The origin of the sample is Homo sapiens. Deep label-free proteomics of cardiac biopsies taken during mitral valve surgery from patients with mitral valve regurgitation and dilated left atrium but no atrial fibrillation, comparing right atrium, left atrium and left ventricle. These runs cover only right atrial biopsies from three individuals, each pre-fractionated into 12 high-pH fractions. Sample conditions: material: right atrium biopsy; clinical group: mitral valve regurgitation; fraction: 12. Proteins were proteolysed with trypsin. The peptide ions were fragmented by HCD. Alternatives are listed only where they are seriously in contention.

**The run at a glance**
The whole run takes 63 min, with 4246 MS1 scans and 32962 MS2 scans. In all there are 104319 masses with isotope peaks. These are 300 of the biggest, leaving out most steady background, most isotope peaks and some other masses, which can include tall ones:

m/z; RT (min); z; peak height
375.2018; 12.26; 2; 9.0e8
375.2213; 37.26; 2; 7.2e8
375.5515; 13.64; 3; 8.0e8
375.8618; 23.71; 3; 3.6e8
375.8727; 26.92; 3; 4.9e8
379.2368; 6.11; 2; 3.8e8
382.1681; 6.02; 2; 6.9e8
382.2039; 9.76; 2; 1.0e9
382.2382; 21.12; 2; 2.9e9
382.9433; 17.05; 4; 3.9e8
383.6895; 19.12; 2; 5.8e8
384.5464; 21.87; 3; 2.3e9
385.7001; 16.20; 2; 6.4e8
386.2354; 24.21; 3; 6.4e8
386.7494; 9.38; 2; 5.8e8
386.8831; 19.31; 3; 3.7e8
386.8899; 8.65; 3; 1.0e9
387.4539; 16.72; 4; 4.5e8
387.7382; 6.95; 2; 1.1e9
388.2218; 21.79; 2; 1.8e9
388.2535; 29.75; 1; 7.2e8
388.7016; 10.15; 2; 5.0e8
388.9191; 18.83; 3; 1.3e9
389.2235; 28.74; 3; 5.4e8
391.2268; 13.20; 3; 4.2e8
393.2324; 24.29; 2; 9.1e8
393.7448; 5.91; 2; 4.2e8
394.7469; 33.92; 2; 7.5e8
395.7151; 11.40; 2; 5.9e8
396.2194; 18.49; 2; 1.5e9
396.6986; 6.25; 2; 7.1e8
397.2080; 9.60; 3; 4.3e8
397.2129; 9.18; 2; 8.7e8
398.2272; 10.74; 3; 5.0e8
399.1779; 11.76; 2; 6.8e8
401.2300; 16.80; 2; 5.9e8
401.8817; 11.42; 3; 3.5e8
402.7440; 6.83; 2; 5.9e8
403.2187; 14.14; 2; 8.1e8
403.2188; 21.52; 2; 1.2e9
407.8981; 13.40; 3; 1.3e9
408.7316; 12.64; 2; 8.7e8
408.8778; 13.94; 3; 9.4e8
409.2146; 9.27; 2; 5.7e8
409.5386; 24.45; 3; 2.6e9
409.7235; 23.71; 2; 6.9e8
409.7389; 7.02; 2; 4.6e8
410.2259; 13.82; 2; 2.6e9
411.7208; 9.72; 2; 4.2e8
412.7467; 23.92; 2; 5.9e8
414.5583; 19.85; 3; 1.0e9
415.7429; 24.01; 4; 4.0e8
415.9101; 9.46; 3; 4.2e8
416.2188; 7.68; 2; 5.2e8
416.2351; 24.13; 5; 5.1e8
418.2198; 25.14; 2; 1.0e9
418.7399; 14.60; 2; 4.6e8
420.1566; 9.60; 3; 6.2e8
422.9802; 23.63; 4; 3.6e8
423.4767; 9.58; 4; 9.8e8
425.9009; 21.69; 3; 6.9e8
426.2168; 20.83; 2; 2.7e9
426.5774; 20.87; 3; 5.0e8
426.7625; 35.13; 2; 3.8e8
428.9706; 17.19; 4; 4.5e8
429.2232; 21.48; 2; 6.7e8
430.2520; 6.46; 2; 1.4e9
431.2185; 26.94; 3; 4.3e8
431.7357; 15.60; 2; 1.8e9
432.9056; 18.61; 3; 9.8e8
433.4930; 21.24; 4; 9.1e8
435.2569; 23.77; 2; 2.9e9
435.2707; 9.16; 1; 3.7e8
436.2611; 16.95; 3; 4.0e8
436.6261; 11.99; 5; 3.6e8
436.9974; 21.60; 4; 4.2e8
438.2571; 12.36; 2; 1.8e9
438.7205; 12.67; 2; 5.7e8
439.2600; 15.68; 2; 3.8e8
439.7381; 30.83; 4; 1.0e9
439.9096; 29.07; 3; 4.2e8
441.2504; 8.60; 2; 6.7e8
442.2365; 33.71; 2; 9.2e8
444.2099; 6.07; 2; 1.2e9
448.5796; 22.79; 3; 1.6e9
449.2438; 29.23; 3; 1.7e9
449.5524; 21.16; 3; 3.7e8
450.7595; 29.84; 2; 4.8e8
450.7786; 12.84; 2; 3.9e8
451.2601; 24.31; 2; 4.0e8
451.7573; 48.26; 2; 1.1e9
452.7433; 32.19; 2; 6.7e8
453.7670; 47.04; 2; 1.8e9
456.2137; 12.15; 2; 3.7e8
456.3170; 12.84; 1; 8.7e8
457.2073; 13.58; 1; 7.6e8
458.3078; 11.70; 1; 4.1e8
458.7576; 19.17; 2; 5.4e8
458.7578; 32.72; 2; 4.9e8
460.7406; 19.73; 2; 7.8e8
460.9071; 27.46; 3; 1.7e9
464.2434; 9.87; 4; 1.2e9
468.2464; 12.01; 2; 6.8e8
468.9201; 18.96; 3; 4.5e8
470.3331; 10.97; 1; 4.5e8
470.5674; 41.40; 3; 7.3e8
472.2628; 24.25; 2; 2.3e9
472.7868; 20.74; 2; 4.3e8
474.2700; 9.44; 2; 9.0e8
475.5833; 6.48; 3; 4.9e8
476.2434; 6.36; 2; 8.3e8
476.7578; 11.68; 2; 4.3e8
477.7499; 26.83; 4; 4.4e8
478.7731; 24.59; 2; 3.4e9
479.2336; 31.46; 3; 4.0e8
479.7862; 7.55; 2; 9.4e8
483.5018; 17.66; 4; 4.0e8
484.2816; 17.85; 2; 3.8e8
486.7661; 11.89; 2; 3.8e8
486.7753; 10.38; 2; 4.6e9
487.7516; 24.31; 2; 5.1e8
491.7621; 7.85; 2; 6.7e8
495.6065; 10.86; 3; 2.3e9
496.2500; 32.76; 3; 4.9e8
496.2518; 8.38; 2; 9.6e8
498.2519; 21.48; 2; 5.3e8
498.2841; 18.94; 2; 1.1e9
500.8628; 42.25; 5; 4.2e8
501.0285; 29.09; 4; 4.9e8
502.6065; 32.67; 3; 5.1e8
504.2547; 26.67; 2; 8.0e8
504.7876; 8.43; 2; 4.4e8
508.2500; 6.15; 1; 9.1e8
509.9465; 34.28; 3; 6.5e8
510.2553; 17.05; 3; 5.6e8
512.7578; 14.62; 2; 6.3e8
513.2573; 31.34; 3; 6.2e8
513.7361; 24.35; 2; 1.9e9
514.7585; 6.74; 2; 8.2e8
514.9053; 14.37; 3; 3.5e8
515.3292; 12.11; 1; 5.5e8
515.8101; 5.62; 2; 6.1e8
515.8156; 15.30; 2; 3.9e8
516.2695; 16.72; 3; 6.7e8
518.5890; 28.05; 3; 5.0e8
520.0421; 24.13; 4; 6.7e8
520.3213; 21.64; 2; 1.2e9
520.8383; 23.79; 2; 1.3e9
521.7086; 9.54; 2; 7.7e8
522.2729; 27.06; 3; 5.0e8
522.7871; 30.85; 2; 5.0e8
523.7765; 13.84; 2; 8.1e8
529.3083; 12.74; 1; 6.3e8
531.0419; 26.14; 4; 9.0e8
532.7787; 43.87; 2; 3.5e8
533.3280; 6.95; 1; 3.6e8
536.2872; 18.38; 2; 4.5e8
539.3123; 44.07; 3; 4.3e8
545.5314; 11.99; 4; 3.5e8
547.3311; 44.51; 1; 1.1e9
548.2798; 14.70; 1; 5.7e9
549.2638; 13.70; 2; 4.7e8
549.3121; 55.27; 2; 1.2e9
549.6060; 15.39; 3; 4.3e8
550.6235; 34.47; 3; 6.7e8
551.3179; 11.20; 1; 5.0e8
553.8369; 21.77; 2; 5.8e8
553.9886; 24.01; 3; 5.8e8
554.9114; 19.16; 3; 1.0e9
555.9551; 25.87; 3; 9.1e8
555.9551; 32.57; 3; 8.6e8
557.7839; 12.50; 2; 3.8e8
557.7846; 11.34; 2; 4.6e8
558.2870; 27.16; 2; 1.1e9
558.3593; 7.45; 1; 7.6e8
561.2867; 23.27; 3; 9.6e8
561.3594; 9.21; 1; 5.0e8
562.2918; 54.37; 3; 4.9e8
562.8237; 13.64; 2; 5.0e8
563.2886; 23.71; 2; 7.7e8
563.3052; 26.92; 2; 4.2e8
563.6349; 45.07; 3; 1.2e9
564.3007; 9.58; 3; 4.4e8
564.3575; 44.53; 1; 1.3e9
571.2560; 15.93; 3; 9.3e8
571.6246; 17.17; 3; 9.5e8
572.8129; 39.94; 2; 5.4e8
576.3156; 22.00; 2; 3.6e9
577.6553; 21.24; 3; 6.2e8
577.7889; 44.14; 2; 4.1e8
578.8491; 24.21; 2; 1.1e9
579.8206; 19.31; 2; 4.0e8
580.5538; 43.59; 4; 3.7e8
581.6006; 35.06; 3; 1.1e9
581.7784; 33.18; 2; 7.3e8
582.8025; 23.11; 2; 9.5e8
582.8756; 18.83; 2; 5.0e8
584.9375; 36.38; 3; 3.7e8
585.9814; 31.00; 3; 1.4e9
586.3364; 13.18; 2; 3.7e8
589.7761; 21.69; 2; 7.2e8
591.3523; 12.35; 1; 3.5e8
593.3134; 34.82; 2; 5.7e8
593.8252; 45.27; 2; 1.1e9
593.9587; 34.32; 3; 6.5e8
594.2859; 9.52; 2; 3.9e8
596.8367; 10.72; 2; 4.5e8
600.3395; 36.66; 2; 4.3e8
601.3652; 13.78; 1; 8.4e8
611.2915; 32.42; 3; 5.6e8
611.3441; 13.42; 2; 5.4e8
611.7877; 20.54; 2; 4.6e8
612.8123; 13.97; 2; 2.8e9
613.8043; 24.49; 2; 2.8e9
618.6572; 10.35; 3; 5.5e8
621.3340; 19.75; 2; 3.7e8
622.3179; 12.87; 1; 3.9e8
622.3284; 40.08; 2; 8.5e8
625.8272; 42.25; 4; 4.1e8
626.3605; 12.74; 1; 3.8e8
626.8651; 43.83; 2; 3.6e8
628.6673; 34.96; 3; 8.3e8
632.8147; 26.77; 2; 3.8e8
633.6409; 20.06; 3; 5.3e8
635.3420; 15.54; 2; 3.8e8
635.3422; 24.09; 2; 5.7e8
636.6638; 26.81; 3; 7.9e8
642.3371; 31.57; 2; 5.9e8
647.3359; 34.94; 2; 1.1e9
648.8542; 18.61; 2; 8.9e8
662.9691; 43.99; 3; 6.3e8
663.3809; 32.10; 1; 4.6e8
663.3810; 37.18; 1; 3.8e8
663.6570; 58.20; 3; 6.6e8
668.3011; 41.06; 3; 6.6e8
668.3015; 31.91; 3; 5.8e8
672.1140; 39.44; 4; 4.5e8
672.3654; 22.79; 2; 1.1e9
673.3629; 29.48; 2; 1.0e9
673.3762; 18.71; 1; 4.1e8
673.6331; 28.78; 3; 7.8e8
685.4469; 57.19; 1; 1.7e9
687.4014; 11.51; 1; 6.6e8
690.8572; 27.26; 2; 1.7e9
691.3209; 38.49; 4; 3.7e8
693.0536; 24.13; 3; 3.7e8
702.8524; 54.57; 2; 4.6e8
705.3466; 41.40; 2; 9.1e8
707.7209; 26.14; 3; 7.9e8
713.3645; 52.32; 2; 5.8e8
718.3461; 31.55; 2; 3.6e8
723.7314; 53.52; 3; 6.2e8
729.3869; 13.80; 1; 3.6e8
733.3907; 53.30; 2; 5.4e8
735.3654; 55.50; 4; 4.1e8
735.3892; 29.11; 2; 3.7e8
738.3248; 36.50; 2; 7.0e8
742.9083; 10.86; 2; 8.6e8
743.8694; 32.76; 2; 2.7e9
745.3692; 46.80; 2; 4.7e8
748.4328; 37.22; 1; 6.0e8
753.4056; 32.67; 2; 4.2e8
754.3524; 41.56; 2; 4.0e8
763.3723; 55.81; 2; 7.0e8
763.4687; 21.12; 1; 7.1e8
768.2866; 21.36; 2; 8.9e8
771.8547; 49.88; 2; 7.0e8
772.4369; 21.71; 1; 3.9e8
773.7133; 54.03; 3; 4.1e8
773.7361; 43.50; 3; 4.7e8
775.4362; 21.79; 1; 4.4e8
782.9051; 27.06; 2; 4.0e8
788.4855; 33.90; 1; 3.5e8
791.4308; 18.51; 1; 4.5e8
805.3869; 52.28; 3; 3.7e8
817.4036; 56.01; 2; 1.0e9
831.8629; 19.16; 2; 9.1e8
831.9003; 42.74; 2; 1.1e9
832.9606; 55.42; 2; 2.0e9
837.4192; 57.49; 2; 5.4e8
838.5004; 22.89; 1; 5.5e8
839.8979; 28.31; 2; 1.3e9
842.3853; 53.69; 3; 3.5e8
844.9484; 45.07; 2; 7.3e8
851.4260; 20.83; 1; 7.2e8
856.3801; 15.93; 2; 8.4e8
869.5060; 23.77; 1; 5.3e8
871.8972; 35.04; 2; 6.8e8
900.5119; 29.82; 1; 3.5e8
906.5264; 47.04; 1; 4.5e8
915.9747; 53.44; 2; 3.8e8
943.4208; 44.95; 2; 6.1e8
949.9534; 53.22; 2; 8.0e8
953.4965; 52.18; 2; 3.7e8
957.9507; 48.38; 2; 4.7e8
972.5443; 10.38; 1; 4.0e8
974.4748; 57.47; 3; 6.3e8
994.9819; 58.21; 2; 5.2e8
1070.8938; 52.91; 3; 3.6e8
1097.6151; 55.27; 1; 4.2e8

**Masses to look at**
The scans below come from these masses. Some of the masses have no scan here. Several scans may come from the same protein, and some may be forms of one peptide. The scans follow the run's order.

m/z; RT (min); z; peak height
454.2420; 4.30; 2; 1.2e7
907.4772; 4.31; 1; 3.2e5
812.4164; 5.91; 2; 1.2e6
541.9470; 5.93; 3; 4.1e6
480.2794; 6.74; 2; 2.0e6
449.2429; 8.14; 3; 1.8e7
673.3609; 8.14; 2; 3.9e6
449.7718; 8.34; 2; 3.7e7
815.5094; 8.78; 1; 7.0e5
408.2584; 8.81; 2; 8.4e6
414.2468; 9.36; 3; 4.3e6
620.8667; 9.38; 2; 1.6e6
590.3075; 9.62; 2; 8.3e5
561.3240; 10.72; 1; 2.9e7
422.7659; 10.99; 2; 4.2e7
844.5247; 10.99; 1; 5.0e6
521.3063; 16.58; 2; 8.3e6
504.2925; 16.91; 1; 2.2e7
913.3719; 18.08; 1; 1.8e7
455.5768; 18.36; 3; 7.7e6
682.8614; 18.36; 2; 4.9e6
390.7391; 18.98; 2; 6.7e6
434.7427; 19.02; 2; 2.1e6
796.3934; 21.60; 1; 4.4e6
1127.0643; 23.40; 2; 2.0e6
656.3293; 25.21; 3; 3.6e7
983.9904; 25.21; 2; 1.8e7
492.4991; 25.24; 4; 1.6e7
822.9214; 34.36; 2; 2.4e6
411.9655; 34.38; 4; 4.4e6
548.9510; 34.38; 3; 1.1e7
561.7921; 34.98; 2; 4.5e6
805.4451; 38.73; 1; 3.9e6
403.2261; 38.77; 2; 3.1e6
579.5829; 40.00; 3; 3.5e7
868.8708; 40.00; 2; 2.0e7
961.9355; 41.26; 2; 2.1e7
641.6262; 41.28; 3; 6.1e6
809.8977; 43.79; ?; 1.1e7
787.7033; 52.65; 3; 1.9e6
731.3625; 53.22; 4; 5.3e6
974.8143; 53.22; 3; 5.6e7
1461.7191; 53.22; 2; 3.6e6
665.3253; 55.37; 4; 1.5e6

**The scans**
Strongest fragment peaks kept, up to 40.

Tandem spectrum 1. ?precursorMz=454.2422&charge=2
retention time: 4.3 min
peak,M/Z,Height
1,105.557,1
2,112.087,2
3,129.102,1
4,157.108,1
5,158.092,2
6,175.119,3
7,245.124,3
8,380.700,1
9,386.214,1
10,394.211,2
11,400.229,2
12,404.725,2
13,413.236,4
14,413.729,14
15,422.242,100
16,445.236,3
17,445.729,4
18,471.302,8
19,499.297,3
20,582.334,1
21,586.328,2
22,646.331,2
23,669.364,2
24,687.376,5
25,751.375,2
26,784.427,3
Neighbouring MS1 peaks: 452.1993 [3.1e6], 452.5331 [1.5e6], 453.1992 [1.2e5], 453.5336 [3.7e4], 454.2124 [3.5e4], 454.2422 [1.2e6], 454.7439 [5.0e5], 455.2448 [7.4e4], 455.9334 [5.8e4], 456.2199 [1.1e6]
Candidate sequences:
1. RTQIM[+15.9949]SR: strong
Matched peaks: [(112.087, "imm(R-NH3)"), (157.108, "y1-H2O+"), (158.092, "y1-NH3+"), (175.119, "y1+"), (245.124, "y2-NH3+"), (386.214, "b3+"), (422.242, "prec-CH4SO++"), (445.236, "prec-H2O++"), (445.729, "prec-NH3++"), (471.302, "a4+"), (499.297, "b4+"), (582.334, "b5-CH4SO+"), (586.328, "y5-CH4SO+"), (646.331, "b5+"), (669.364, "b6-CH4SO+"), (687.376, "y6-CH4SO+"), (751.375, "y6+")]

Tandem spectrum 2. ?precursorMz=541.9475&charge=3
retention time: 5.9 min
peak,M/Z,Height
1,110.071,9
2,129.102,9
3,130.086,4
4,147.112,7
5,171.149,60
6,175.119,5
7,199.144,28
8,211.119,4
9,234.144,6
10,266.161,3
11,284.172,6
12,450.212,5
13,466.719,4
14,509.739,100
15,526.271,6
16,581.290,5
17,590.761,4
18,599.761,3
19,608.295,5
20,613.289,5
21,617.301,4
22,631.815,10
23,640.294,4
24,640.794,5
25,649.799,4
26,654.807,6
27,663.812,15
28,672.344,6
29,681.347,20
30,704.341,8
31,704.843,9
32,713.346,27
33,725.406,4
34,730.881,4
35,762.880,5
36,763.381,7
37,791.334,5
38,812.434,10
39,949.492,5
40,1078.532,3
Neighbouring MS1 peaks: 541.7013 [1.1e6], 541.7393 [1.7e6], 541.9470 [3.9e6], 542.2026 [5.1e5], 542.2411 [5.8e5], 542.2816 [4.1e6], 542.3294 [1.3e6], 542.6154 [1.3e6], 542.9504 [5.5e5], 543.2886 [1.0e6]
Candidate sequences:
1. VVVTM[+15.9949]EHSAKGNAHK: very strong
Matched peaks: [(110.071, "imm(H)"), (129.102, "y1-H2O+"), (130.086, "y1-NH3+"), (147.112, "y1+"), (171.149, "a2+"), (199.144, "b2+"), (266.161, "y2-H2O+"), (284.172, "y2+"), (450.212, "b8++"), (526.271, "y5+"), (581.290, "y11-CH4SO++"), (613.289, "y11++"), (631.815, "y12-CH4SO++"), (654.807, "y12-H2O++"), (663.812, "y12++"), (681.347, "y13-CH4SO++"), (704.341, "y13-H2O++"), (704.843, "y13-H2O++ iso1"), (713.346, "y13++"), (725.406, "y7+"), (730.881, "y14-CH4SO++"), (762.880, "y14++"), (763.381, "y14++ iso1"), (812.434, "y8+"), (949.492, "y9+"), (1078.532, "y10+")]

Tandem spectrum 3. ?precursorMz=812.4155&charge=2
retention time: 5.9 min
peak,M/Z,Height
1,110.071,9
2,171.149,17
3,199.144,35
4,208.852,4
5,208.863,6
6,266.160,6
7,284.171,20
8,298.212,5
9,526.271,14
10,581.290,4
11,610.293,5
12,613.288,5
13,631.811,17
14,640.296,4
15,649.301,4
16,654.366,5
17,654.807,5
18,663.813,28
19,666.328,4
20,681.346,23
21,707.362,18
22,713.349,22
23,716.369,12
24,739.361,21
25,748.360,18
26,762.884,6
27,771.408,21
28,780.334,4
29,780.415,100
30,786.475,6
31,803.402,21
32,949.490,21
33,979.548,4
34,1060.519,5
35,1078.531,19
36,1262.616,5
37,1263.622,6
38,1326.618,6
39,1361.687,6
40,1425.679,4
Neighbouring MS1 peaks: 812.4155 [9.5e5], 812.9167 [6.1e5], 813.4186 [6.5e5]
Same neutral mass as scan 2, in a different charge state and at about the same time. Recurring here: that scan's y2+, y5+, y9+, y10+, y11++, y12++, y13++ and y14++.
Candidate sequences:
1. VVVTM[+15.9949]EHSAKGNAHK: very strong
Matched peaks: [(110.071, "imm(H)"), (171.149, "a2+"), (199.144, "b2+"), (266.160, "y2-H2O+"), (284.171, "y2+"), (298.212, "b3+"), (526.271, "y5+"), (581.290, "y11-CH4SO++"), (613.288, "y11++"), (631.811, "y12-CH4SO++"), (654.366, "y6+"), (654.807, "y12-H2O++"), (663.813, "y12++"), (681.346, "y13-CH4SO++"), (713.349, "y13++"), (739.361, "b14++"), (762.884, "y14++"), (780.415, "prec-CH4SO++"), (803.402, "prec-H2O++"), (949.490, "y9+"), (1060.519, "y10-H2O+"), (1078.531, "y10+"), (1262.616, "y12-CH4SO+"), (1263.622, "y12-CH4SO+ iso1"), (1326.618, "y12+"), (1361.687, "y13-CH4SO+"), (1425.679, "y13+")]

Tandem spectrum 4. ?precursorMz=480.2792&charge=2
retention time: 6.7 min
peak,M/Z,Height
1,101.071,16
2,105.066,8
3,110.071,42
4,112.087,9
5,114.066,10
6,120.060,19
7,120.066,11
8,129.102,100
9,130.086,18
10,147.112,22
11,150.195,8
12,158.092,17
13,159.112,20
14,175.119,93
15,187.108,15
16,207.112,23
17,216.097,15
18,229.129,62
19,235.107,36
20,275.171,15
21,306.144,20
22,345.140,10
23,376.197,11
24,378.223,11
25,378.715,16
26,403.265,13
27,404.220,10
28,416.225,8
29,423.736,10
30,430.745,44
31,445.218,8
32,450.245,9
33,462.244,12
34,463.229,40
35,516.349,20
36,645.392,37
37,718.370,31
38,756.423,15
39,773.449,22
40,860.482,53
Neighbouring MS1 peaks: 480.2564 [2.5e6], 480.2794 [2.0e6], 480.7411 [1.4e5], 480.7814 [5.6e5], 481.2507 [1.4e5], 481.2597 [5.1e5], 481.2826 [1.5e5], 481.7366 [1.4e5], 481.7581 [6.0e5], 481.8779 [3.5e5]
Candidate sequences:
1. VSQELKGAK: very strong
Matched peaks: [(101.071, "imm(Q)"), (129.102, "y1-H2O+"), (130.086, "y1-NH3+"), (147.112, "y1+"), (159.112, "a2+"), (187.108, "b2+"), (275.171, "y3+"), (345.140, "internal SQE"), (378.223, "y7-H2O++"), (378.715, "y7-NH3++"), (403.265, "y4+"), (430.745, "y8++"), (516.349, "y5+"), (645.392, "y6+"), (756.423, "y7-NH3+"), (773.449, "y7+"), (860.482, "y8+")]

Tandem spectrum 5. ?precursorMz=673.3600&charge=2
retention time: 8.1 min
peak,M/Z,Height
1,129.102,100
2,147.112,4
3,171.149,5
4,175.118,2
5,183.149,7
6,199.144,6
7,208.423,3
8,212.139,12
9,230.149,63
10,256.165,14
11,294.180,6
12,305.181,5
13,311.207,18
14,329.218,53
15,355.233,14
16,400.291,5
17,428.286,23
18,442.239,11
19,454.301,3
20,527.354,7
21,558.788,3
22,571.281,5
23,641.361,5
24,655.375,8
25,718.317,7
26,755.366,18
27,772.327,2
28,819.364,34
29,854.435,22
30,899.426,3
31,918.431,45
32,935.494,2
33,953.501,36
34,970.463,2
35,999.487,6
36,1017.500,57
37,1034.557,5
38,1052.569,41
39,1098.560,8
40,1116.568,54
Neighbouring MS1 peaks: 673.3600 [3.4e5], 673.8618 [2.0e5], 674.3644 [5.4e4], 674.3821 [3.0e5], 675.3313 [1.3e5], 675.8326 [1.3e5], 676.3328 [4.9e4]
Candidate sequences:
1. TKVVVTM[+15.9949]EHSAK: very strong
Matched peaks: [(129.102, "y1-H2O+"), (147.112, "y1+"), (171.149, "internal VV-CO"), (199.144, "internal VV"), (212.139, "b2-H2O+"), (230.149, "b2+"), (305.181, "y3+"), (311.207, "b3-H2O+"), (329.218, "b3+"), (400.291, "a4+"), (428.286, "b4+"), (442.239, "y4+"), (527.354, "b5+"), (558.788, "y10++"), (571.281, "y5+"), (641.361, "prec-CH4SO++"), (718.317, "y6+"), (755.366, "y7-CH4SO+"), (819.364, "y7+"), (854.435, "y8-CH4SO+"), (918.431, "y8+"), (953.501, "y9-CH4SO+"), (999.487, "y9-H2O+"), (1017.500, "y9+"), (1052.569, "y10-CH4SO+"), (1098.560, "y10-H2O+"), (1116.568, "y10+")]

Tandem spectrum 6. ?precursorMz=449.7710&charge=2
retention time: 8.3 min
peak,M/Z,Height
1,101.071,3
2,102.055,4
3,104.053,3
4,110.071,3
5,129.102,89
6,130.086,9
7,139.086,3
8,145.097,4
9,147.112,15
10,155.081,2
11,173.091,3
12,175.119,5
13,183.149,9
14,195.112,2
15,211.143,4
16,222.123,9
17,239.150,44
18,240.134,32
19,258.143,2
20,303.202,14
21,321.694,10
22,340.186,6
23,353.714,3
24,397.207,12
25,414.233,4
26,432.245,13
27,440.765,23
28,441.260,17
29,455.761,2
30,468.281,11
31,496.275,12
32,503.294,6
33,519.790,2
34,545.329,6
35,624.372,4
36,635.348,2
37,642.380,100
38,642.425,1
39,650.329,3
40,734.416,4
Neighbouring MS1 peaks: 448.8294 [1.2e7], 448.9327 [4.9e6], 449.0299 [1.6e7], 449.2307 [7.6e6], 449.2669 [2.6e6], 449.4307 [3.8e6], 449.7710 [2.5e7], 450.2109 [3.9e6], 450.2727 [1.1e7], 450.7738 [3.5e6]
Candidate sequences:
1. QKPIEGVK: very strong
Matched peaks: [(101.071, "a1+"), (102.055, "imm(E)"), (129.102, "y1-H2O+"), (130.086, "y1-NH3+"), (147.112, "y1+"), (183.149, "internal PI-CO"), (211.143, "internal PI"), (239.150, "b2-H2O+"), (240.134, "b2-NH3+"), (303.202, "y3+"), (321.694, "y6++"), (340.186, "internal PIE"), (397.207, "internal PIEG"), (414.233, "y4-H2O+"), (432.245, "y4+"), (440.765, "prec-H2O++"), (441.260, "prec-NH3++"), (468.281, "internal KPIE"), (496.275, "internal PIEGV"), (545.329, "y5+"), (624.372, "y6-H2O+"), (635.348, "b6-H2O+"), (642.380, "y6+"), (734.416, "b7-H2O+")]

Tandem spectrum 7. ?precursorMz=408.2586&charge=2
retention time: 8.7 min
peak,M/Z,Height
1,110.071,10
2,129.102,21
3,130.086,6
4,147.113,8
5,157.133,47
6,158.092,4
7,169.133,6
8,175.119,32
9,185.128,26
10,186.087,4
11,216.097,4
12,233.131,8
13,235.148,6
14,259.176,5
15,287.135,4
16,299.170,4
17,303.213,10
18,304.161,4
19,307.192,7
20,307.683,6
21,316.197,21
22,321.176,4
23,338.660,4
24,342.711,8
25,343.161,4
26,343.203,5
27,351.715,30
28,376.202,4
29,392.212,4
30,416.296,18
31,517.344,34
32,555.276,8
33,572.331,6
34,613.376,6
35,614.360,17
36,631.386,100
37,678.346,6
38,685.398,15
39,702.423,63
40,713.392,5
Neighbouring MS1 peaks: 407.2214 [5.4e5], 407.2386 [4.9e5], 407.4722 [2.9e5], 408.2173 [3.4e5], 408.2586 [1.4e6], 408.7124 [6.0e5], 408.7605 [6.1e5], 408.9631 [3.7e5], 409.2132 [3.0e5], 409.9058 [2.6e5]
Candidate sequences:
1. LANTLKR: very strong
Matched peaks: [(157.133, "a2+"), (158.092, "y1-NH3+"), (175.119, "y1+"), (185.128, "b2+"), (186.087, "internal AN"), (216.097, "internal NT"), (259.176, "y4++"), (287.135, "internal ANT"), (299.170, "b3+"), (303.213, "y2+"), (307.192, "y5-H2O++"), (307.683, "y5-NH3++"), (316.197, "y5++"), (342.711, "y6-H2O++"), (343.203, "y6-NH3++"), (351.715, "y6++"), (416.296, "y3+"), (517.344, "y4+"), (613.376, "y5-H2O+"), (614.360, "y5-NH3+"), (631.386, "y5+"), (685.398, "y6-NH3+"), (702.423, "y6+")]

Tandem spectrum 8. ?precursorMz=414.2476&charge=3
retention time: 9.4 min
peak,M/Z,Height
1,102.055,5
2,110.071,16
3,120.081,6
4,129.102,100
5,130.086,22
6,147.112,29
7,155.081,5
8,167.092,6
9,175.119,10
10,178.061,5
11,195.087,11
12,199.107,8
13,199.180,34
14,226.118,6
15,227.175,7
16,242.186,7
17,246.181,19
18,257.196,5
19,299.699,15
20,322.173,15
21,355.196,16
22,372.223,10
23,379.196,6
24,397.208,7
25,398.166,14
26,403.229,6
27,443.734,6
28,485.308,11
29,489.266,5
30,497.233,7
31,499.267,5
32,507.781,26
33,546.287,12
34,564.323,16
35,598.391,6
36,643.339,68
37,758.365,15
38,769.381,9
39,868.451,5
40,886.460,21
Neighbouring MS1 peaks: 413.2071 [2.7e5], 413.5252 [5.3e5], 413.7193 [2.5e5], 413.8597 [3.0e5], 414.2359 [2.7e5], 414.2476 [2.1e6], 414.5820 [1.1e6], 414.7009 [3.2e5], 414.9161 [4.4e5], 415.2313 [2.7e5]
Candidate sequences:
1. LLKKDPGNEVK: very strong
Matched peaks: [(102.055, "imm(E)"), (129.102, "y1-H2O+"), (130.086, "y1-NH3+"), (147.112, "y1+"), (155.081, "internal PG"), (199.180, "a2+"), (227.175, "b2+"), (242.186, "b4++"), (246.181, "y2+"), (257.196, "internal KK"), (299.699, "b5++"), (322.173, "y6++"), (372.223, "internal KKD"), (398.166, "internal PGNE"), (443.734, "y8++"), (485.308, "internal LKKD"), (489.266, "y4+"), (497.233, "internal PGNEV"), (499.267, "y9-NH3++"), (507.781, "y9++"), (546.287, "y5+"), (564.323, "y10++"), (598.391, "b5+"), (643.339, "y6+"), (758.365, "y7+"), (868.451, "y8-H2O+"), (886.460, "y8+")]

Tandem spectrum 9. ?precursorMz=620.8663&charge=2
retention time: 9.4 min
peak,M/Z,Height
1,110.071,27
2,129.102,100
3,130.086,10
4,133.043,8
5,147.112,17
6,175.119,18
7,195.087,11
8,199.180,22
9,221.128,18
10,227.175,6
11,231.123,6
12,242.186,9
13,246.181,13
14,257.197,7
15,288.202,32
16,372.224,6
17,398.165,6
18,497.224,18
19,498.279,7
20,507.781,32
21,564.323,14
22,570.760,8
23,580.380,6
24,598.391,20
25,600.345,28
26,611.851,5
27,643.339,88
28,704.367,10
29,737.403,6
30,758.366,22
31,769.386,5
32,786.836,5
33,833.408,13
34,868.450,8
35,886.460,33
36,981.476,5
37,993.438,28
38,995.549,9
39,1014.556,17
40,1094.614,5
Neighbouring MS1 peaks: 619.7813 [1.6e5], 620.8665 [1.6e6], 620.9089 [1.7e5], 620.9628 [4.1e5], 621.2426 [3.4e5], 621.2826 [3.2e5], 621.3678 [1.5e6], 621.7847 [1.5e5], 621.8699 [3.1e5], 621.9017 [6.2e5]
The same neutral mass as scan 8, in a different charge state and at about the same time. The peaks in common include scan 8's b5+, y1+, y2+, y6+, y7+, y8+, y9++ and y10++.
Candidate sequences:
1. LLKKDPGNEVK: very strong
Matched peaks: [(129.102, "y1-H2O+"), (130.086, "y1-NH3+"), (147.112, "y1+"), (199.180, "a2+"), (227.175, "b2+"), (242.186, "internal LK"), (246.181, "y2+"), (257.197, "internal KK"), (372.224, "internal KKD"), (398.165, "internal PGNE"), (498.279, "b9++"), (507.781, "y9++"), (564.323, "y10++"), (580.380, "b5-H2O+"), (598.391, "b5+"), (643.339, "y6+"), (758.366, "y7+"), (868.450, "y8-H2O+"), (886.460, "y8+"), (995.549, "b9+"), (1014.556, "y9+"), (1094.614, "b10+")]

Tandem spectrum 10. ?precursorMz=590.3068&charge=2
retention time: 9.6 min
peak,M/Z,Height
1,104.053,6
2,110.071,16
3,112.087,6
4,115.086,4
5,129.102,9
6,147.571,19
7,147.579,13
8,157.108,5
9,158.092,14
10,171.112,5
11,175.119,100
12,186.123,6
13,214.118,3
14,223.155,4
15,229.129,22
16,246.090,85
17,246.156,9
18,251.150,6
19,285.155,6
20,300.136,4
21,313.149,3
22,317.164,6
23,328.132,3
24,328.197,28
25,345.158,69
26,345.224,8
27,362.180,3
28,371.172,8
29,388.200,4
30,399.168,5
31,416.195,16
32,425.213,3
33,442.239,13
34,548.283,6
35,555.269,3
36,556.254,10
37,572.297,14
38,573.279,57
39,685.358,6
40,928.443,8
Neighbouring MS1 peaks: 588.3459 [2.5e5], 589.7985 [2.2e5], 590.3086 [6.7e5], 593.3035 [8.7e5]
Candidate sequences: unassigned

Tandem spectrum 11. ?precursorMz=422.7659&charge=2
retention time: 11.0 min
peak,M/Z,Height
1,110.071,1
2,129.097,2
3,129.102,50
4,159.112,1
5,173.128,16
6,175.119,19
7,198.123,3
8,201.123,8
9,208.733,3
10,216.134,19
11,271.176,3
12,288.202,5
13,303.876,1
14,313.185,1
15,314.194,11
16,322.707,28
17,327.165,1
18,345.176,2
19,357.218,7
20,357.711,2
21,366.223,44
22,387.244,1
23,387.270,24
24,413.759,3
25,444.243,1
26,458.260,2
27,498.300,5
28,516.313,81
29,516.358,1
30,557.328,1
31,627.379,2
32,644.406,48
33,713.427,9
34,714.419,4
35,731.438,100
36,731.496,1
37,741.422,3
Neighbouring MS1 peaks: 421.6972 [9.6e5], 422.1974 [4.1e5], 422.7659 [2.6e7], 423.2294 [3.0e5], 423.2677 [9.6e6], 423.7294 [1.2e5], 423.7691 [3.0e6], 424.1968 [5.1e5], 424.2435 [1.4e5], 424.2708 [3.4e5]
Candidate sequences:
1. ISKEVIR: very strong
Matched peaks: [(173.128, "a2+"), (175.119, "y1+"), (198.123, "internal SK-H2O"), (201.123, "b2+"), (216.134, "internal SK"), (271.176, "y2-NH3+"), (288.202, "y2+"), (314.194, "y5-NH3++"), (322.707, "y5++"), (327.165, "internal SKE-H2O"), (345.176, "internal SKE"), (357.218, "y6-H2O++"), (357.711, "y6-NH3++"), (366.223, "y6++"), (387.270, "y3+"), (413.759, "prec-H2O++"), (444.243, "internal SKEV"), (458.260, "b4+"), (498.300, "y4-H2O+"), (516.313, "y4+"), (557.328, "b5+"), (627.379, "y5-NH3+"), (644.406, "y5+"), (713.427, "y6-H2O+"), (714.419, "y6-NH3+"), (731.438, "y6+")]

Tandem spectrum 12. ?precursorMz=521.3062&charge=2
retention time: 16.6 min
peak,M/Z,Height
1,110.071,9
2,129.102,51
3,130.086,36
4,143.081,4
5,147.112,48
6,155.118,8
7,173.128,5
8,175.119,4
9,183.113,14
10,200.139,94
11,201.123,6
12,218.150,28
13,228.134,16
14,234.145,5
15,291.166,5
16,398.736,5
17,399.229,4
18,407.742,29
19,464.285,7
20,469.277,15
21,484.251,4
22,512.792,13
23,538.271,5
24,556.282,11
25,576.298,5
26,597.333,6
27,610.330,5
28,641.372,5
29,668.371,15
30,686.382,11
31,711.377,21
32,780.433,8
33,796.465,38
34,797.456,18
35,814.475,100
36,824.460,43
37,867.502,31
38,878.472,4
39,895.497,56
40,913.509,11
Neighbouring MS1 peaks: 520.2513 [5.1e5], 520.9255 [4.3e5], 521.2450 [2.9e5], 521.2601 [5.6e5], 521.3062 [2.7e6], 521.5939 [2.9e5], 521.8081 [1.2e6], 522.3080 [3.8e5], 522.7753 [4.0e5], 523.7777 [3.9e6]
Candidate sequences:
1. NLPRETLAK: very strong
Matched peaks: [(129.102, "y1-H2O+"), (130.086, "y1-NH3+"), (147.112, "y1+"), (200.139, "a2+"), (201.123, "y2-NH3+"), (218.150, "y2+"), (228.134, "b2+"), (398.736, "y7-H2O++"), (399.229, "y7-NH3++"), (407.742, "y7++"), (464.285, "y8++"), (484.251, "internal PRET"), (512.792, "prec-NH3++"), (597.333, "internal PRETL"), (610.330, "b5+"), (668.371, "internal PRETLA"), (711.377, "b6+"), (796.465, "y7-H2O+"), (797.456, "y7-NH3+"), (814.475, "y7+"), (824.460, "b7+"), (867.502, "a8+"), (878.472, "b8-NH3+"), (895.497, "b8+")]

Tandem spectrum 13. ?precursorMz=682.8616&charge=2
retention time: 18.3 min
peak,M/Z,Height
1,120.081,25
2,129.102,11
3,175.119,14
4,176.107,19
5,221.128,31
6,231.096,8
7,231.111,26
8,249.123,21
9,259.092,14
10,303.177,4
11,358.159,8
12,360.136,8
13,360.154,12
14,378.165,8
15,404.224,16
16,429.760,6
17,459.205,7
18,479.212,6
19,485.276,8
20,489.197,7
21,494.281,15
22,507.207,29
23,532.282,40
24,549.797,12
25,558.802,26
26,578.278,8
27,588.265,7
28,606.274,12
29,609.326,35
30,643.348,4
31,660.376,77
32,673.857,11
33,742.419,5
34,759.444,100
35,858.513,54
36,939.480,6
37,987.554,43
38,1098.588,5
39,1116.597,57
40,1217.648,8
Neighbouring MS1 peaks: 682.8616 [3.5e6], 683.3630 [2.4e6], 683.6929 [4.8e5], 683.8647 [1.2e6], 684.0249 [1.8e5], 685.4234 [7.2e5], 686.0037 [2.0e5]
Candidate sequences:
1. FTEEVVKQTQR: very strong
Matched peaks: [(120.081, "imm(F)"), (175.119, "y1+"), (221.128, "a2+"), (231.096, "internal TE"), (231.111, "b2-H2O+"), (249.123, "b2+"), (259.092, "internal EE"), (303.177, "y2+"), (358.159, "internal EEV"), (360.136, "internal TEE"), (360.154, "b3-H2O+"), (378.165, "b3+"), (404.224, "y3+"), (429.760, "y7++"), (459.205, "internal TEEV"), (479.212, "a4+"), (485.276, "y8-H2O++"), (489.197, "b4-H2O+"), (494.281, "y8++"), (507.207, "b4+"), (532.282, "y4+"), (549.797, "y9-H2O++"), (558.802, "y9++"), (578.278, "a5+"), (588.265, "b5-H2O+"), (606.274, "b5+"), (609.326, "y10++"), (643.348, "y5-NH3+"), (660.376, "y5+"), (673.857, "prec-H2O++"), (742.419, "y6-NH3+"), (759.444, "y6+"), (858.513, "y7+"), (987.554, "y8+"), (1098.588, "y9-H2O+"), (1116.597, "y9+"), (1217.648, "y10+")]

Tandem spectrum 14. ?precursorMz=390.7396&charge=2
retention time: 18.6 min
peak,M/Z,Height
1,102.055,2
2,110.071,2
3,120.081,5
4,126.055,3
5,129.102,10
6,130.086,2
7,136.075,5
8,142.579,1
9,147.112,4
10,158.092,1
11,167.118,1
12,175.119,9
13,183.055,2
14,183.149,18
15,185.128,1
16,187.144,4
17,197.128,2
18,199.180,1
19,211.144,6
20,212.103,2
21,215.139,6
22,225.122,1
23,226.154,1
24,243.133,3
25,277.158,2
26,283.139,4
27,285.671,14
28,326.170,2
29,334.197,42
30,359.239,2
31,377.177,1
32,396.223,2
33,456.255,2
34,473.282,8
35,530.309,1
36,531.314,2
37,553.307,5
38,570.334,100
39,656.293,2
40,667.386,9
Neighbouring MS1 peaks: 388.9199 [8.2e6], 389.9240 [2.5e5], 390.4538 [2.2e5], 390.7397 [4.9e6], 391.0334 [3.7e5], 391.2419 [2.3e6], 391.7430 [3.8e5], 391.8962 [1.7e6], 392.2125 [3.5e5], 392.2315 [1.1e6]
Candidate sequences:
1. LPPNALR: very strong
Matched peaks: [(158.092, "y1-NH3+"), (175.119, "y1+"), (183.149, "a2+"), (185.128, "internal AL"), (211.144, "b2+"), (212.103, "internal PN"), (277.158, "y5-NH3++"), (283.139, "internal PNA"), (285.671, "y5++"), (334.197, "y6++"), (359.239, "y3+"), (396.223, "internal PNAL"), (456.255, "y4-NH3+"), (473.282, "y4+"), (553.307, "y5-NH3+"), (570.334, "y5+"), (667.386, "y6+")]

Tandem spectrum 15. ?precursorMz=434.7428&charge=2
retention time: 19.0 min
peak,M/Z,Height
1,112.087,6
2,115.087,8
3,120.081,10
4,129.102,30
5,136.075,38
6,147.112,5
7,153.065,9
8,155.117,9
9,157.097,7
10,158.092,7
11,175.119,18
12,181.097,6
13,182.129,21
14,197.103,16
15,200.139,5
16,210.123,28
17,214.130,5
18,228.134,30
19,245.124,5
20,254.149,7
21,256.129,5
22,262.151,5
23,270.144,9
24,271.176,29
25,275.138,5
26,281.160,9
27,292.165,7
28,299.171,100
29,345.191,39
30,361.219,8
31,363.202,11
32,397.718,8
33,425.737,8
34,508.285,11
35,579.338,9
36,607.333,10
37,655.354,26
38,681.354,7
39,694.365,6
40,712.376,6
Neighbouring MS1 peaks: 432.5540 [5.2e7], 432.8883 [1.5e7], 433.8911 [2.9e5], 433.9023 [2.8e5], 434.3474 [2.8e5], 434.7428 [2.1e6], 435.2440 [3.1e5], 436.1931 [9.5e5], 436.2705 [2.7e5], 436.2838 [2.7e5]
Candidate sequences:
1. GRFFVSR: very strong
Matched peaks: [(112.087, "imm(R-NH3)"), (120.081, "imm(F)"), (158.092, "y1-NH3+"), (175.119, "y1+"), (197.103, "b2-NH3+"), (214.130, "b2+"), (245.124, "y2-NH3+"), (262.151, "y2+"), (361.219, "y3+"), (397.718, "y6-NH3++"), (425.737, "prec-H2O++"), (508.285, "y4+"), (579.338, "a5+"), (607.333, "b5+"), (655.354, "y5+"), (694.365, "b6+")]

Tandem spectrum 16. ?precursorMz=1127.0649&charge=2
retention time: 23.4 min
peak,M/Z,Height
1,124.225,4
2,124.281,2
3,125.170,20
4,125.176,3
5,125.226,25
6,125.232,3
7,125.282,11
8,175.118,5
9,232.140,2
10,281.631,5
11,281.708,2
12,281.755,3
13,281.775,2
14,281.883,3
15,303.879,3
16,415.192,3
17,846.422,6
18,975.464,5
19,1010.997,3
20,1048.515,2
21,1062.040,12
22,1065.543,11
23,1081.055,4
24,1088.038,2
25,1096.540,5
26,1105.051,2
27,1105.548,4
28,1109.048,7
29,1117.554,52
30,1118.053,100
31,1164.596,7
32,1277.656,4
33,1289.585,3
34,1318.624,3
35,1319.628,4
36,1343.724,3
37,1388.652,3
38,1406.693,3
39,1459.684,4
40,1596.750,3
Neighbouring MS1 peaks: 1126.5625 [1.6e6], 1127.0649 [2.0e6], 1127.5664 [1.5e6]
Candidate sequences:
1. EREKLHAVNAEEC[+57.0215]NVLQGR with an M+1 precursor: very strong
Matched peaks: [(175.118, "y1+"), (232.140, "y2+"), (415.192, "b3+"), (846.422, "y7+"), (975.464, "y8+"), (1010.997, "b17++"), (1062.040, "y18++"), (1117.554, "prec-H2O++"), (1118.053, "prec-NH3++"), (1277.656, "b11+"), (1289.585, "y11+"), (1388.652, "y12+"), (1406.693, "b12+"), (1459.684, "y13+"), (1596.750, "y14+")]

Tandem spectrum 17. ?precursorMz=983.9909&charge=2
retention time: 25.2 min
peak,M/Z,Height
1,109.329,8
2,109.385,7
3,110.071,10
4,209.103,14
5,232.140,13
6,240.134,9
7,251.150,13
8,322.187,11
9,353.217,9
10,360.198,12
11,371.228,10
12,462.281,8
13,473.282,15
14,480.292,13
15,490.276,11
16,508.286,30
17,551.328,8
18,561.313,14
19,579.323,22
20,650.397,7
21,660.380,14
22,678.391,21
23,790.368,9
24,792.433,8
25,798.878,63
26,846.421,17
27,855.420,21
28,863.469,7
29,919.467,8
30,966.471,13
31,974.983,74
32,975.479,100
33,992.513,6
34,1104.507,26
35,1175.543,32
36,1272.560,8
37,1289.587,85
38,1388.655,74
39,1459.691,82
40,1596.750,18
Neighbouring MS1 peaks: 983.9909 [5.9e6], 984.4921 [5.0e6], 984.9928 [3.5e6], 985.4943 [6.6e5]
Candidate sequences:
1. EKLHAVNAEEC[+57.0215]NVLQGR: very strong
Matched peaks: [(110.071, "imm(H)"), (209.103, "internal HA"), (232.140, "y2+"), (240.134, "b2-H2O+"), (251.150, "internal LH"), (322.187, "internal LHA"), (353.217, "b3-H2O+"), (360.198, "y3+"), (371.228, "b3+"), (473.282, "y4+"), (480.292, "a4+"), (490.276, "b4-H2O+"), (508.286, "b4+"), (551.328, "a5+"), (561.313, "b5-H2O+"), (579.323, "b5+"), (650.397, "a6+"), (660.380, "b6-H2O+"), (678.391, "b6+"), (790.368, "y14-NH3++"), (792.433, "b7+"), (798.878, "y14++"), (846.421, "y7+"), (855.420, "y15++"), (863.469, "b8+"), (919.467, "y16++"), (974.983, "prec-H2O++"), (975.479, "prec-H2O++ iso1"), (992.513, "b9+"), (1104.507, "y9+"), (1175.543, "y10+"), (1272.560, "y11-NH3+"), (1289.587, "y11+"), (1388.655, "y12+"), (1459.691, "y13+"), (1596.750, "y14+")]

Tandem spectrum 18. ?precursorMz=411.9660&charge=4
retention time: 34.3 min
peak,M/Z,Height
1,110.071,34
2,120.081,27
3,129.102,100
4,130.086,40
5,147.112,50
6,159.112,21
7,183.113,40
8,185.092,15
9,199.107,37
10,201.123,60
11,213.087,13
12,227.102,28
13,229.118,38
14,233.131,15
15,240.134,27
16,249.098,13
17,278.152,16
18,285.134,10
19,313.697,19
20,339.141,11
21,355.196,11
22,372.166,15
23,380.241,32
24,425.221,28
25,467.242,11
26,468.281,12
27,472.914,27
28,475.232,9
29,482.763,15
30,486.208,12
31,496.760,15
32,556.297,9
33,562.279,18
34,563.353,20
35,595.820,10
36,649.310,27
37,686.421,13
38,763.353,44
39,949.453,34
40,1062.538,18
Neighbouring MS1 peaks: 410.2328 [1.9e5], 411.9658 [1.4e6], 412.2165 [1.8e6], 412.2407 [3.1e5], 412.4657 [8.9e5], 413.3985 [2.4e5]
Candidate sequences:
1. IDPEKLSVNSHFMK: very strong
Matched peaks: [(110.071, "imm(H)"), (120.081, "imm(F)"), (129.102, "y1-H2O+"), (130.086, "y1-NH3+"), (147.112, "y1+"), (185.092, "internal DP-CO"), (199.107, "internal PE-CO"), (201.123, "a2+"), (213.087, "internal DP"), (227.102, "internal PE"), (229.118, "b2+"), (278.152, "y2+"), (285.134, "internal HF"), (339.141, "internal NSH"), (355.196, "internal PEK"), (372.166, "internal SHF"), (425.221, "y3+"), (468.281, "internal PEKL"), (472.914, "y12+++"), (475.232, "y8++"), (486.208, "internal NSHF"), (562.279, "y4+"), (595.820, "y10++"), (649.310, "y5+"), (763.353, "y6+"), (949.453, "y8+"), (1062.538, "y9+")]

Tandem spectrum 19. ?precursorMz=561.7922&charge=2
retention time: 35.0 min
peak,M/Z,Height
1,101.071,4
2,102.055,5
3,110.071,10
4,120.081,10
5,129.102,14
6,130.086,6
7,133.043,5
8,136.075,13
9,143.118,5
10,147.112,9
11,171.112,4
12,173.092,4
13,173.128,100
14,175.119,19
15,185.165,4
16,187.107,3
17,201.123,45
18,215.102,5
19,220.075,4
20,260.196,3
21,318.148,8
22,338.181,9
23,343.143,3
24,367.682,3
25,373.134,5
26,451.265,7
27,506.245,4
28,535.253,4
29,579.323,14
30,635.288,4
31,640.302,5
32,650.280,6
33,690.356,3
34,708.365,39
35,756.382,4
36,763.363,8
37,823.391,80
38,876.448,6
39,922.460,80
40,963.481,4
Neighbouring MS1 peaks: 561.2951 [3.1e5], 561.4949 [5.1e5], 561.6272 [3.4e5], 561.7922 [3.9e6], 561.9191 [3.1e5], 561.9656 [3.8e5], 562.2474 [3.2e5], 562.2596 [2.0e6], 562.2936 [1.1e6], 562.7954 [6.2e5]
Candidate sequences:
1. SLVDEQLYR: very strong
Matched peaks: [(101.071, "imm(Q)"), (102.055, "imm(E)"), (136.075, "imm(Y)"), (173.128, "a2+"), (175.119, "y1+"), (187.107, "internal VD-CO"), (201.123, "b2+"), (215.102, "internal VD"), (338.181, "y2+"), (373.134, "internal DEQ"), (451.265, "y3+"), (579.323, "y4+"), (690.356, "y5-H2O+"), (708.365, "y5+"), (823.391, "y6+"), (922.460, "y7+")]

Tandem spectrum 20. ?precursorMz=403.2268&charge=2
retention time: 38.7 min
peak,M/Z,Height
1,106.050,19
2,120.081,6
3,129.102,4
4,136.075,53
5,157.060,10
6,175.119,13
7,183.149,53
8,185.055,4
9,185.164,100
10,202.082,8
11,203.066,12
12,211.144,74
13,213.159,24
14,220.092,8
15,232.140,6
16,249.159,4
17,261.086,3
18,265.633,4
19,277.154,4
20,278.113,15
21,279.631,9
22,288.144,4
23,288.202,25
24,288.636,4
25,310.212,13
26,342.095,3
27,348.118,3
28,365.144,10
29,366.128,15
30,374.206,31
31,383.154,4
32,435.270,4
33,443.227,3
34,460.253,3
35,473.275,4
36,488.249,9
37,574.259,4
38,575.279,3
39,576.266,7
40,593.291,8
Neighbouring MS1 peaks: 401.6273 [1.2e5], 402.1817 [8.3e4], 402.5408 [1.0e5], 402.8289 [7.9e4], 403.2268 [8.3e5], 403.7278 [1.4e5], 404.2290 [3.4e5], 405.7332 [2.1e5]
Candidate sequences:
1. VIPLYNS: very strong
Matched peaks: [(106.050, "y1+"), (136.075, "imm(Y)"), (183.149, "internal IP-CO"), (185.164, "a2+"), (202.082, "y2-H2O+"), (203.066, "y2-NH3+"), (211.144, "internal IP"), (213.159, "b2+"), (220.092, "y2+"), (249.159, "internal LY-CO"), (277.154, "internal LY"), (278.113, "internal YN"), (310.212, "b3+"), (365.144, "y3-H2O+"), (366.128, "y3-NH3+"), (374.206, "internal PLY"), (383.154, "y3+"), (488.249, "internal PLYN"), (575.279, "y5-H2O+"), (576.266, "y5-NH3+"), (593.291, "y5+")]

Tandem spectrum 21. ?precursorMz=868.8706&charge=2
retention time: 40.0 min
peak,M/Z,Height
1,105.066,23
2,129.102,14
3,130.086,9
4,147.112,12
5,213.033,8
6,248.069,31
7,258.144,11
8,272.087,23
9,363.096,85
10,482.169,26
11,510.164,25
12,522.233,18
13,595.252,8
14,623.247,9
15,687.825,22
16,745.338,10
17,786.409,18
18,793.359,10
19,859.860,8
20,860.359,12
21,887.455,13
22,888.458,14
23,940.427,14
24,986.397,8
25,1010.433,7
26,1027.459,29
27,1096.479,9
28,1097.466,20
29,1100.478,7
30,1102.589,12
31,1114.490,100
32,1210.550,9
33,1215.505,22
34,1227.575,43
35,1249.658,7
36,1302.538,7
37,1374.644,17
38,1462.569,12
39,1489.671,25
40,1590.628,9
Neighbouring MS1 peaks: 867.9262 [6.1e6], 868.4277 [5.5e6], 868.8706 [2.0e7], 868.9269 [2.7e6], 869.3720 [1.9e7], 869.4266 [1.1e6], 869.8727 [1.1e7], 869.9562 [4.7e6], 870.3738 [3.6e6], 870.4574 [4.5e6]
Candidate sequences:
1. SC[+57.0215]DFLSSFRDSC[+57.0215]QK: very strong
Matched peaks: [(129.102, "y1-H2O+"), (130.086, "y1-NH3+"), (147.112, "y1+"), (248.069, "b2+"), (258.144, "y2-NH3+"), (363.096, "b3+"), (482.169, "a4+"), (510.164, "b4+"), (522.233, "y4+"), (595.252, "a5+"), (623.247, "b5+"), (687.825, "y11++"), (745.338, "y12++"), (793.359, "y6+"), (859.860, "prec-H2O++"), (860.359, "prec-NH3++"), (940.427, "y7+"), (1010.433, "y8-NH3+"), (1027.459, "y8+"), (1096.479, "y9-H2O+"), (1097.466, "y9-NH3+"), (1100.478, "b9+"), (1114.490, "y9+"), (1210.550, "y10-NH3+"), (1215.505, "b10+"), (1227.575, "y10+"), (1302.538, "b11+"), (1374.644, "y11+"), (1462.569, "b12+"), (1489.671, "y12+"), (1590.628, "b13+")]

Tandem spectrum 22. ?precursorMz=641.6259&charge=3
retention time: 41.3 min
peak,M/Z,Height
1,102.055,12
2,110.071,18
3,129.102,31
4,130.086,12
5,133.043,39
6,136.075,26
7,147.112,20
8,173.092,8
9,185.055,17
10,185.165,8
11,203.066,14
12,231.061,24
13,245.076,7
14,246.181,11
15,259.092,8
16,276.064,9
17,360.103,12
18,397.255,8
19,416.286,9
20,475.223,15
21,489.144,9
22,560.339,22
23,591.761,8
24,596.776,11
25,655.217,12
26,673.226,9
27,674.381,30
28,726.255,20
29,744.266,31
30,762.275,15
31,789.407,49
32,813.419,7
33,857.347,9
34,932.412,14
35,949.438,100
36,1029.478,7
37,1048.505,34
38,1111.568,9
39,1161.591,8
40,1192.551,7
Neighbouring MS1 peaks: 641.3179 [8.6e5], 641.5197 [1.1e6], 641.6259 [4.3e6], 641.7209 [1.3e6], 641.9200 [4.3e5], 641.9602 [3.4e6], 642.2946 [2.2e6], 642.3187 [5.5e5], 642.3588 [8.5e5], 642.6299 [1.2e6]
Candidate sequences:
1. DEDETTALVC[+57.0215]DNGSGLVK: very strong
Matched peaks: [(102.055, "imm(E)"), (129.102, "y1-H2O+"), (130.086, "y1-NH3+"), (133.043, "imm(C(cam))"), (147.112, "y1+"), (173.092, "internal TA"), (245.076, "b2+"), (246.181, "y2+"), (276.064, "internal C[+57.0215]D"), (360.103, "b3+"), (416.286, "y4+"), (475.223, "y9++"), (489.144, "b4+"), (560.339, "y6+"), (673.226, "b6-H2O+"), (674.381, "y7+"), (744.266, "b7-H2O+"), (762.275, "b7+"), (789.407, "y8+"), (857.347, "b8-H2O+"), (932.412, "y9-NH3+"), (949.438, "y9+"), (1048.505, "y10+"), (1161.591, "y11+")]

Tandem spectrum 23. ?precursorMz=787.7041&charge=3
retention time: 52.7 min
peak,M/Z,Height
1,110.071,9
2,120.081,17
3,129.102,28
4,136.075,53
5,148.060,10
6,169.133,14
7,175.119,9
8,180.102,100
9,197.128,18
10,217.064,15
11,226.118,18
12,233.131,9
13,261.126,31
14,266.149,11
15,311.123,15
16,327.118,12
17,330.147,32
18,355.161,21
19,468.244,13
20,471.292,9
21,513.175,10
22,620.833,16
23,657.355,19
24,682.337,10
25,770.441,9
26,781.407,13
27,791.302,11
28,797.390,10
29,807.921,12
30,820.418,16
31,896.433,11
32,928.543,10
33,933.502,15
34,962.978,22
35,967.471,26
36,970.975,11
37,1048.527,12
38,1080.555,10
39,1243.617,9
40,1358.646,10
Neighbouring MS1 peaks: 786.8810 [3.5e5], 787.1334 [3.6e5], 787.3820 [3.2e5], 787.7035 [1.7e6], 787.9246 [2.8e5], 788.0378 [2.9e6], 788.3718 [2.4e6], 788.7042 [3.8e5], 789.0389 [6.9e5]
Candidate sequences:
1. LM[+15.9949]C[+57.0215]P[+15.9949]QEIVDYIADKKDVYE: moderate
Matched peaks: [(136.075, "imm(Y)"), (148.060, "y1+"), (197.128, "b2-CH4SO+"), (233.131, "a2+"), (261.126, "b2+"), (311.123, "y2+"), (471.292, "internal KKDV"), (781.407, "y6+"), (791.302, "b6+"), (896.433, "y7+"), (967.471, "y8+"), (970.975, "y16++"), (1080.555, "y9+"), (1243.617, "y10+"), (1358.646, "y11+")]

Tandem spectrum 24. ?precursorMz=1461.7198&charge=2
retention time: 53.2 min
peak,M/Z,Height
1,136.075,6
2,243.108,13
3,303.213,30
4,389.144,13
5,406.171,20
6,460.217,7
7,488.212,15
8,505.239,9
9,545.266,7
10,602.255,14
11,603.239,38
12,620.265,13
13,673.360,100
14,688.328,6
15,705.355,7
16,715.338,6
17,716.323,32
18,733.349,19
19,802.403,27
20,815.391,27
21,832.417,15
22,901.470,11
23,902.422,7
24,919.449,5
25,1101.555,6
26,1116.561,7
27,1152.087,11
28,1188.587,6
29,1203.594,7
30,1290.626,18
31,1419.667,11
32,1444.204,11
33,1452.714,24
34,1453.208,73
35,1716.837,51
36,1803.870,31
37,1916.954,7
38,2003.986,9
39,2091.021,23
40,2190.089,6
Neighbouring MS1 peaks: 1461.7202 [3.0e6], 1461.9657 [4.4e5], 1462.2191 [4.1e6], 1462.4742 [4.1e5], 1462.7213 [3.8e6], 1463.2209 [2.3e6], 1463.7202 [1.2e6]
Candidate sequences:
1. QNYVDLVSSLSPSLESSSQVEPGTDRK: very strong
Matched peaks: [(136.075, "imm(Y)"), (243.108, "b2+"), (303.213, "y2+"), (389.144, "b3-NH3+"), (406.171, "b3+"), (488.212, "b4-NH3+"), (505.239, "b4+"), (602.255, "b5-H2O+"), (603.239, "b5-NH3+"), (620.265, "b5+"), (673.360, "y6+"), (705.355, "a6+"), (715.338, "b6-H2O+"), (716.323, "b6-NH3+"), (733.349, "b6+"), (802.403, "y7+"), (815.391, "b7-NH3+"), (832.417, "b7+"), (901.470, "y8+"), (919.449, "b8+"), (1101.555, "b10-H2O+"), (1116.561, "y10+"), (1152.087, "y22++"), (1188.587, "b11-H2O+"), (1203.594, "y11+"), (1290.626, "y12+"), (1419.667, "y13+"), (1452.714, "prec-H2O++"), (1453.208, "prec-NH3++"), (1716.837, "y16+"), (1803.870, "y17+"), (1916.954, "y18+"), (2003.986, "y19+"), (2091.021, "y20+"), (2190.089, "y21+")]

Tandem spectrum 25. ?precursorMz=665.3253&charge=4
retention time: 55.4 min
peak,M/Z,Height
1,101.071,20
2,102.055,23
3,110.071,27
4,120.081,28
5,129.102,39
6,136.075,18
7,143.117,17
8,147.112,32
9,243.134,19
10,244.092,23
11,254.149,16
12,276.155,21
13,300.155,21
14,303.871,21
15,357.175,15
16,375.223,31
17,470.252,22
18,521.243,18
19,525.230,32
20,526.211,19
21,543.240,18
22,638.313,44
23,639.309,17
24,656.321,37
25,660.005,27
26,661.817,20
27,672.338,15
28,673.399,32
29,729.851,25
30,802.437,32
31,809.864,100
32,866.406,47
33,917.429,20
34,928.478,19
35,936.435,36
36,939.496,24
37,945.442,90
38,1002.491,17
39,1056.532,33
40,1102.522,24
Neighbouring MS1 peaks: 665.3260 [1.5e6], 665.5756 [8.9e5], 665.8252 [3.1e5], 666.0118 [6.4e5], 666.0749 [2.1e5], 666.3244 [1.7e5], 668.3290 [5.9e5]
Candidate sequences:
1. QDLEGLIGTLC[+57.0215]DQIGHRDFDVEK: very strong
Matched peaks: [(101.071, "a1+"), (102.055, "imm(E)"), (110.071, "imm(H)"), (120.081, "imm(F)"), (129.102, "y1-H2O+"), (147.112, "y1+"), (243.134, "internal LE"), (244.092, "b2+"), (276.155, "y2+"), (300.155, "internal LEG"), (357.175, "b3+"), (375.223, "y3+"), (525.230, "b5-H2O+"), (526.211, "b5-NH3+"), (543.240, "b5+"), (638.313, "b6-H2O+"), (656.321, "b6+"), (672.338, "y11++"), (729.851, "y12++"), (809.864, "y13++"), (866.406, "y14++"), (936.435, "y16-H2O++"), (945.442, "y16++"), (1102.522, "y9+")]

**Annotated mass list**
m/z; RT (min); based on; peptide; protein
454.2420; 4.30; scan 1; RTQIM[+15.9949]SR; NUBPL
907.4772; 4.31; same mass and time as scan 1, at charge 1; RTQIM[+15.9949]SR; NUBPL
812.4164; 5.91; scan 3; VVVTM[+15.9949]EHSAKGNAHK; OXCT1
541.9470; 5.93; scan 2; VVVTM[+15.9949]EHSAKGNAHK; OXCT1
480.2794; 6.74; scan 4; VSQELKGAK; MUL1
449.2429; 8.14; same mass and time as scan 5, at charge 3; TKVVVTM[+15.9949]EHSAK; OXCT1
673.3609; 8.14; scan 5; TKVVVTM[+15.9949]EHSAK; OXCT1
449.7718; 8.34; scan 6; QKPIEGVK; NUBPL
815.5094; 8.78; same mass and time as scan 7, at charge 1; LANTLKR; ACSS1
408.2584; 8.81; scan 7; LANTLKR; ACSS1
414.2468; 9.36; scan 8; LLKKDPGNEVK; ECI2
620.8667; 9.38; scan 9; LLKKDPGNEVK; ECI2
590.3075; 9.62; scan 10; unassigned; -
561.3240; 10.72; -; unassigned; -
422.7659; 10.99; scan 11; ISKEVIR; ECI2
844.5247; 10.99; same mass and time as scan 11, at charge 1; ISKEVIR; ECI2
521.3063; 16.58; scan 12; NLPRETLAK; FXR1
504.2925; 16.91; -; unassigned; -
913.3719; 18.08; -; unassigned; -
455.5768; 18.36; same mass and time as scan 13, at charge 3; FTEEVVKQTQR; ALDH9A1
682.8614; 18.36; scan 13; FTEEVVKQTQR; ALDH9A1
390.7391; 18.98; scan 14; LPPNALR; ECI2
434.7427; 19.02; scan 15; GRFFVSR; -
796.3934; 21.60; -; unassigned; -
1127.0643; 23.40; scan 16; EREKLHAVNAEEC[+57.0215]NVLQGR with an M+1 precursor; ECI2
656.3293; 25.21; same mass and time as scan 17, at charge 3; EKLHAVNAEEC[+57.0215]NVLQGR; ECI2
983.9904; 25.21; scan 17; EKLHAVNAEEC[+57.0215]NVLQGR; ECI2
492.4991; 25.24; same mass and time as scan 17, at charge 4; EKLHAVNAEEC[+57.0215]NVLQGR; ECI2
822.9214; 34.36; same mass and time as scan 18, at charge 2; IDPEKLSVNSHFMK; NDUFAB1
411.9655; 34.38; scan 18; IDPEKLSVNSHFMK; NDUFAB1
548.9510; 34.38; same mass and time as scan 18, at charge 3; IDPEKLSVNSHFMK; NDUFAB1
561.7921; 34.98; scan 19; SLVDEQLYR; MYO18B
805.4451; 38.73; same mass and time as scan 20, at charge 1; VIPLYNS; MUL1
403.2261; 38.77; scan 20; VIPLYNS; MUL1
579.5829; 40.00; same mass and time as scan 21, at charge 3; SC[+57.0215]DFLSSFRDSC[+57.0215]QK; SERPINB6
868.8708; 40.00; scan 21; SC[+57.0215]DFLSSFRDSC[+57.0215]QK; SERPINB6
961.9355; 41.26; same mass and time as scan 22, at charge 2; DEDETTALVC[+57.0215]DNGSGLVK; ACTA1
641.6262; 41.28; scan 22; DEDETTALVC[+57.0215]DNGSGLVK; ACTA1
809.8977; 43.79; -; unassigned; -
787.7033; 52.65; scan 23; LM[+15.9949]C[+57.0215]P[+15.9949]QEIVDYIADKKDVYE (uncertain); NDUFAB1, if the peptide is right
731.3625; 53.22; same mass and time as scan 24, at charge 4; QNYVDLVSSLSPSLESSSQVEPGTDRK; ECI2
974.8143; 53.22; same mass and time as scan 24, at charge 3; QNYVDLVSSLSPSLESSSQVEPGTDRK; ECI2
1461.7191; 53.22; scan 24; QNYVDLVSSLSPSLESSSQVEPGTDRK; ECI2
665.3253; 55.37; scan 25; QDLEGLIGTLC[+57.0215]DQIGHRDFDVEK; MYO18B

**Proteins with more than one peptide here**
- Scans 1 and 6: 2 peptides of Iron-sulfur cluster transfer protein NUBPL (NUBPL, Q8TB37). These scans cover residues 49-55 and 60-67 of its 319 residues.
- Scans 2, 3 and 5: 2 peptides of Succinyl-CoA:3-ketoacid coenzyme A transferase 1, mitochondrial (OXCT1, P55809). These scans cover residues 435-451 of its 520 residues.
- Scans 4 and 20: 2 peptides of Mitochondrial ubiquitin ligase activator of NFKB 1 (MUL1, Q969V5). These scans cover residues 35-43 and 346-352 of its 352 residues.
- Scans 8, 9, 11, 14, 16, 17 and 24: 6 peptides of Enoyl-CoA delta isomerase 2 (ECI2, O75521). These scans cover residues 52-62, 109-135, 340-353 and 356-374 of its 394 residues.
- Scans 19 and 25: 2 peptides of Unconventional myosin-XVIIIb (MYO18B, Q8IUG5). These scans cover residues 1776-1798 and 1876-1884 of its 2567 residues.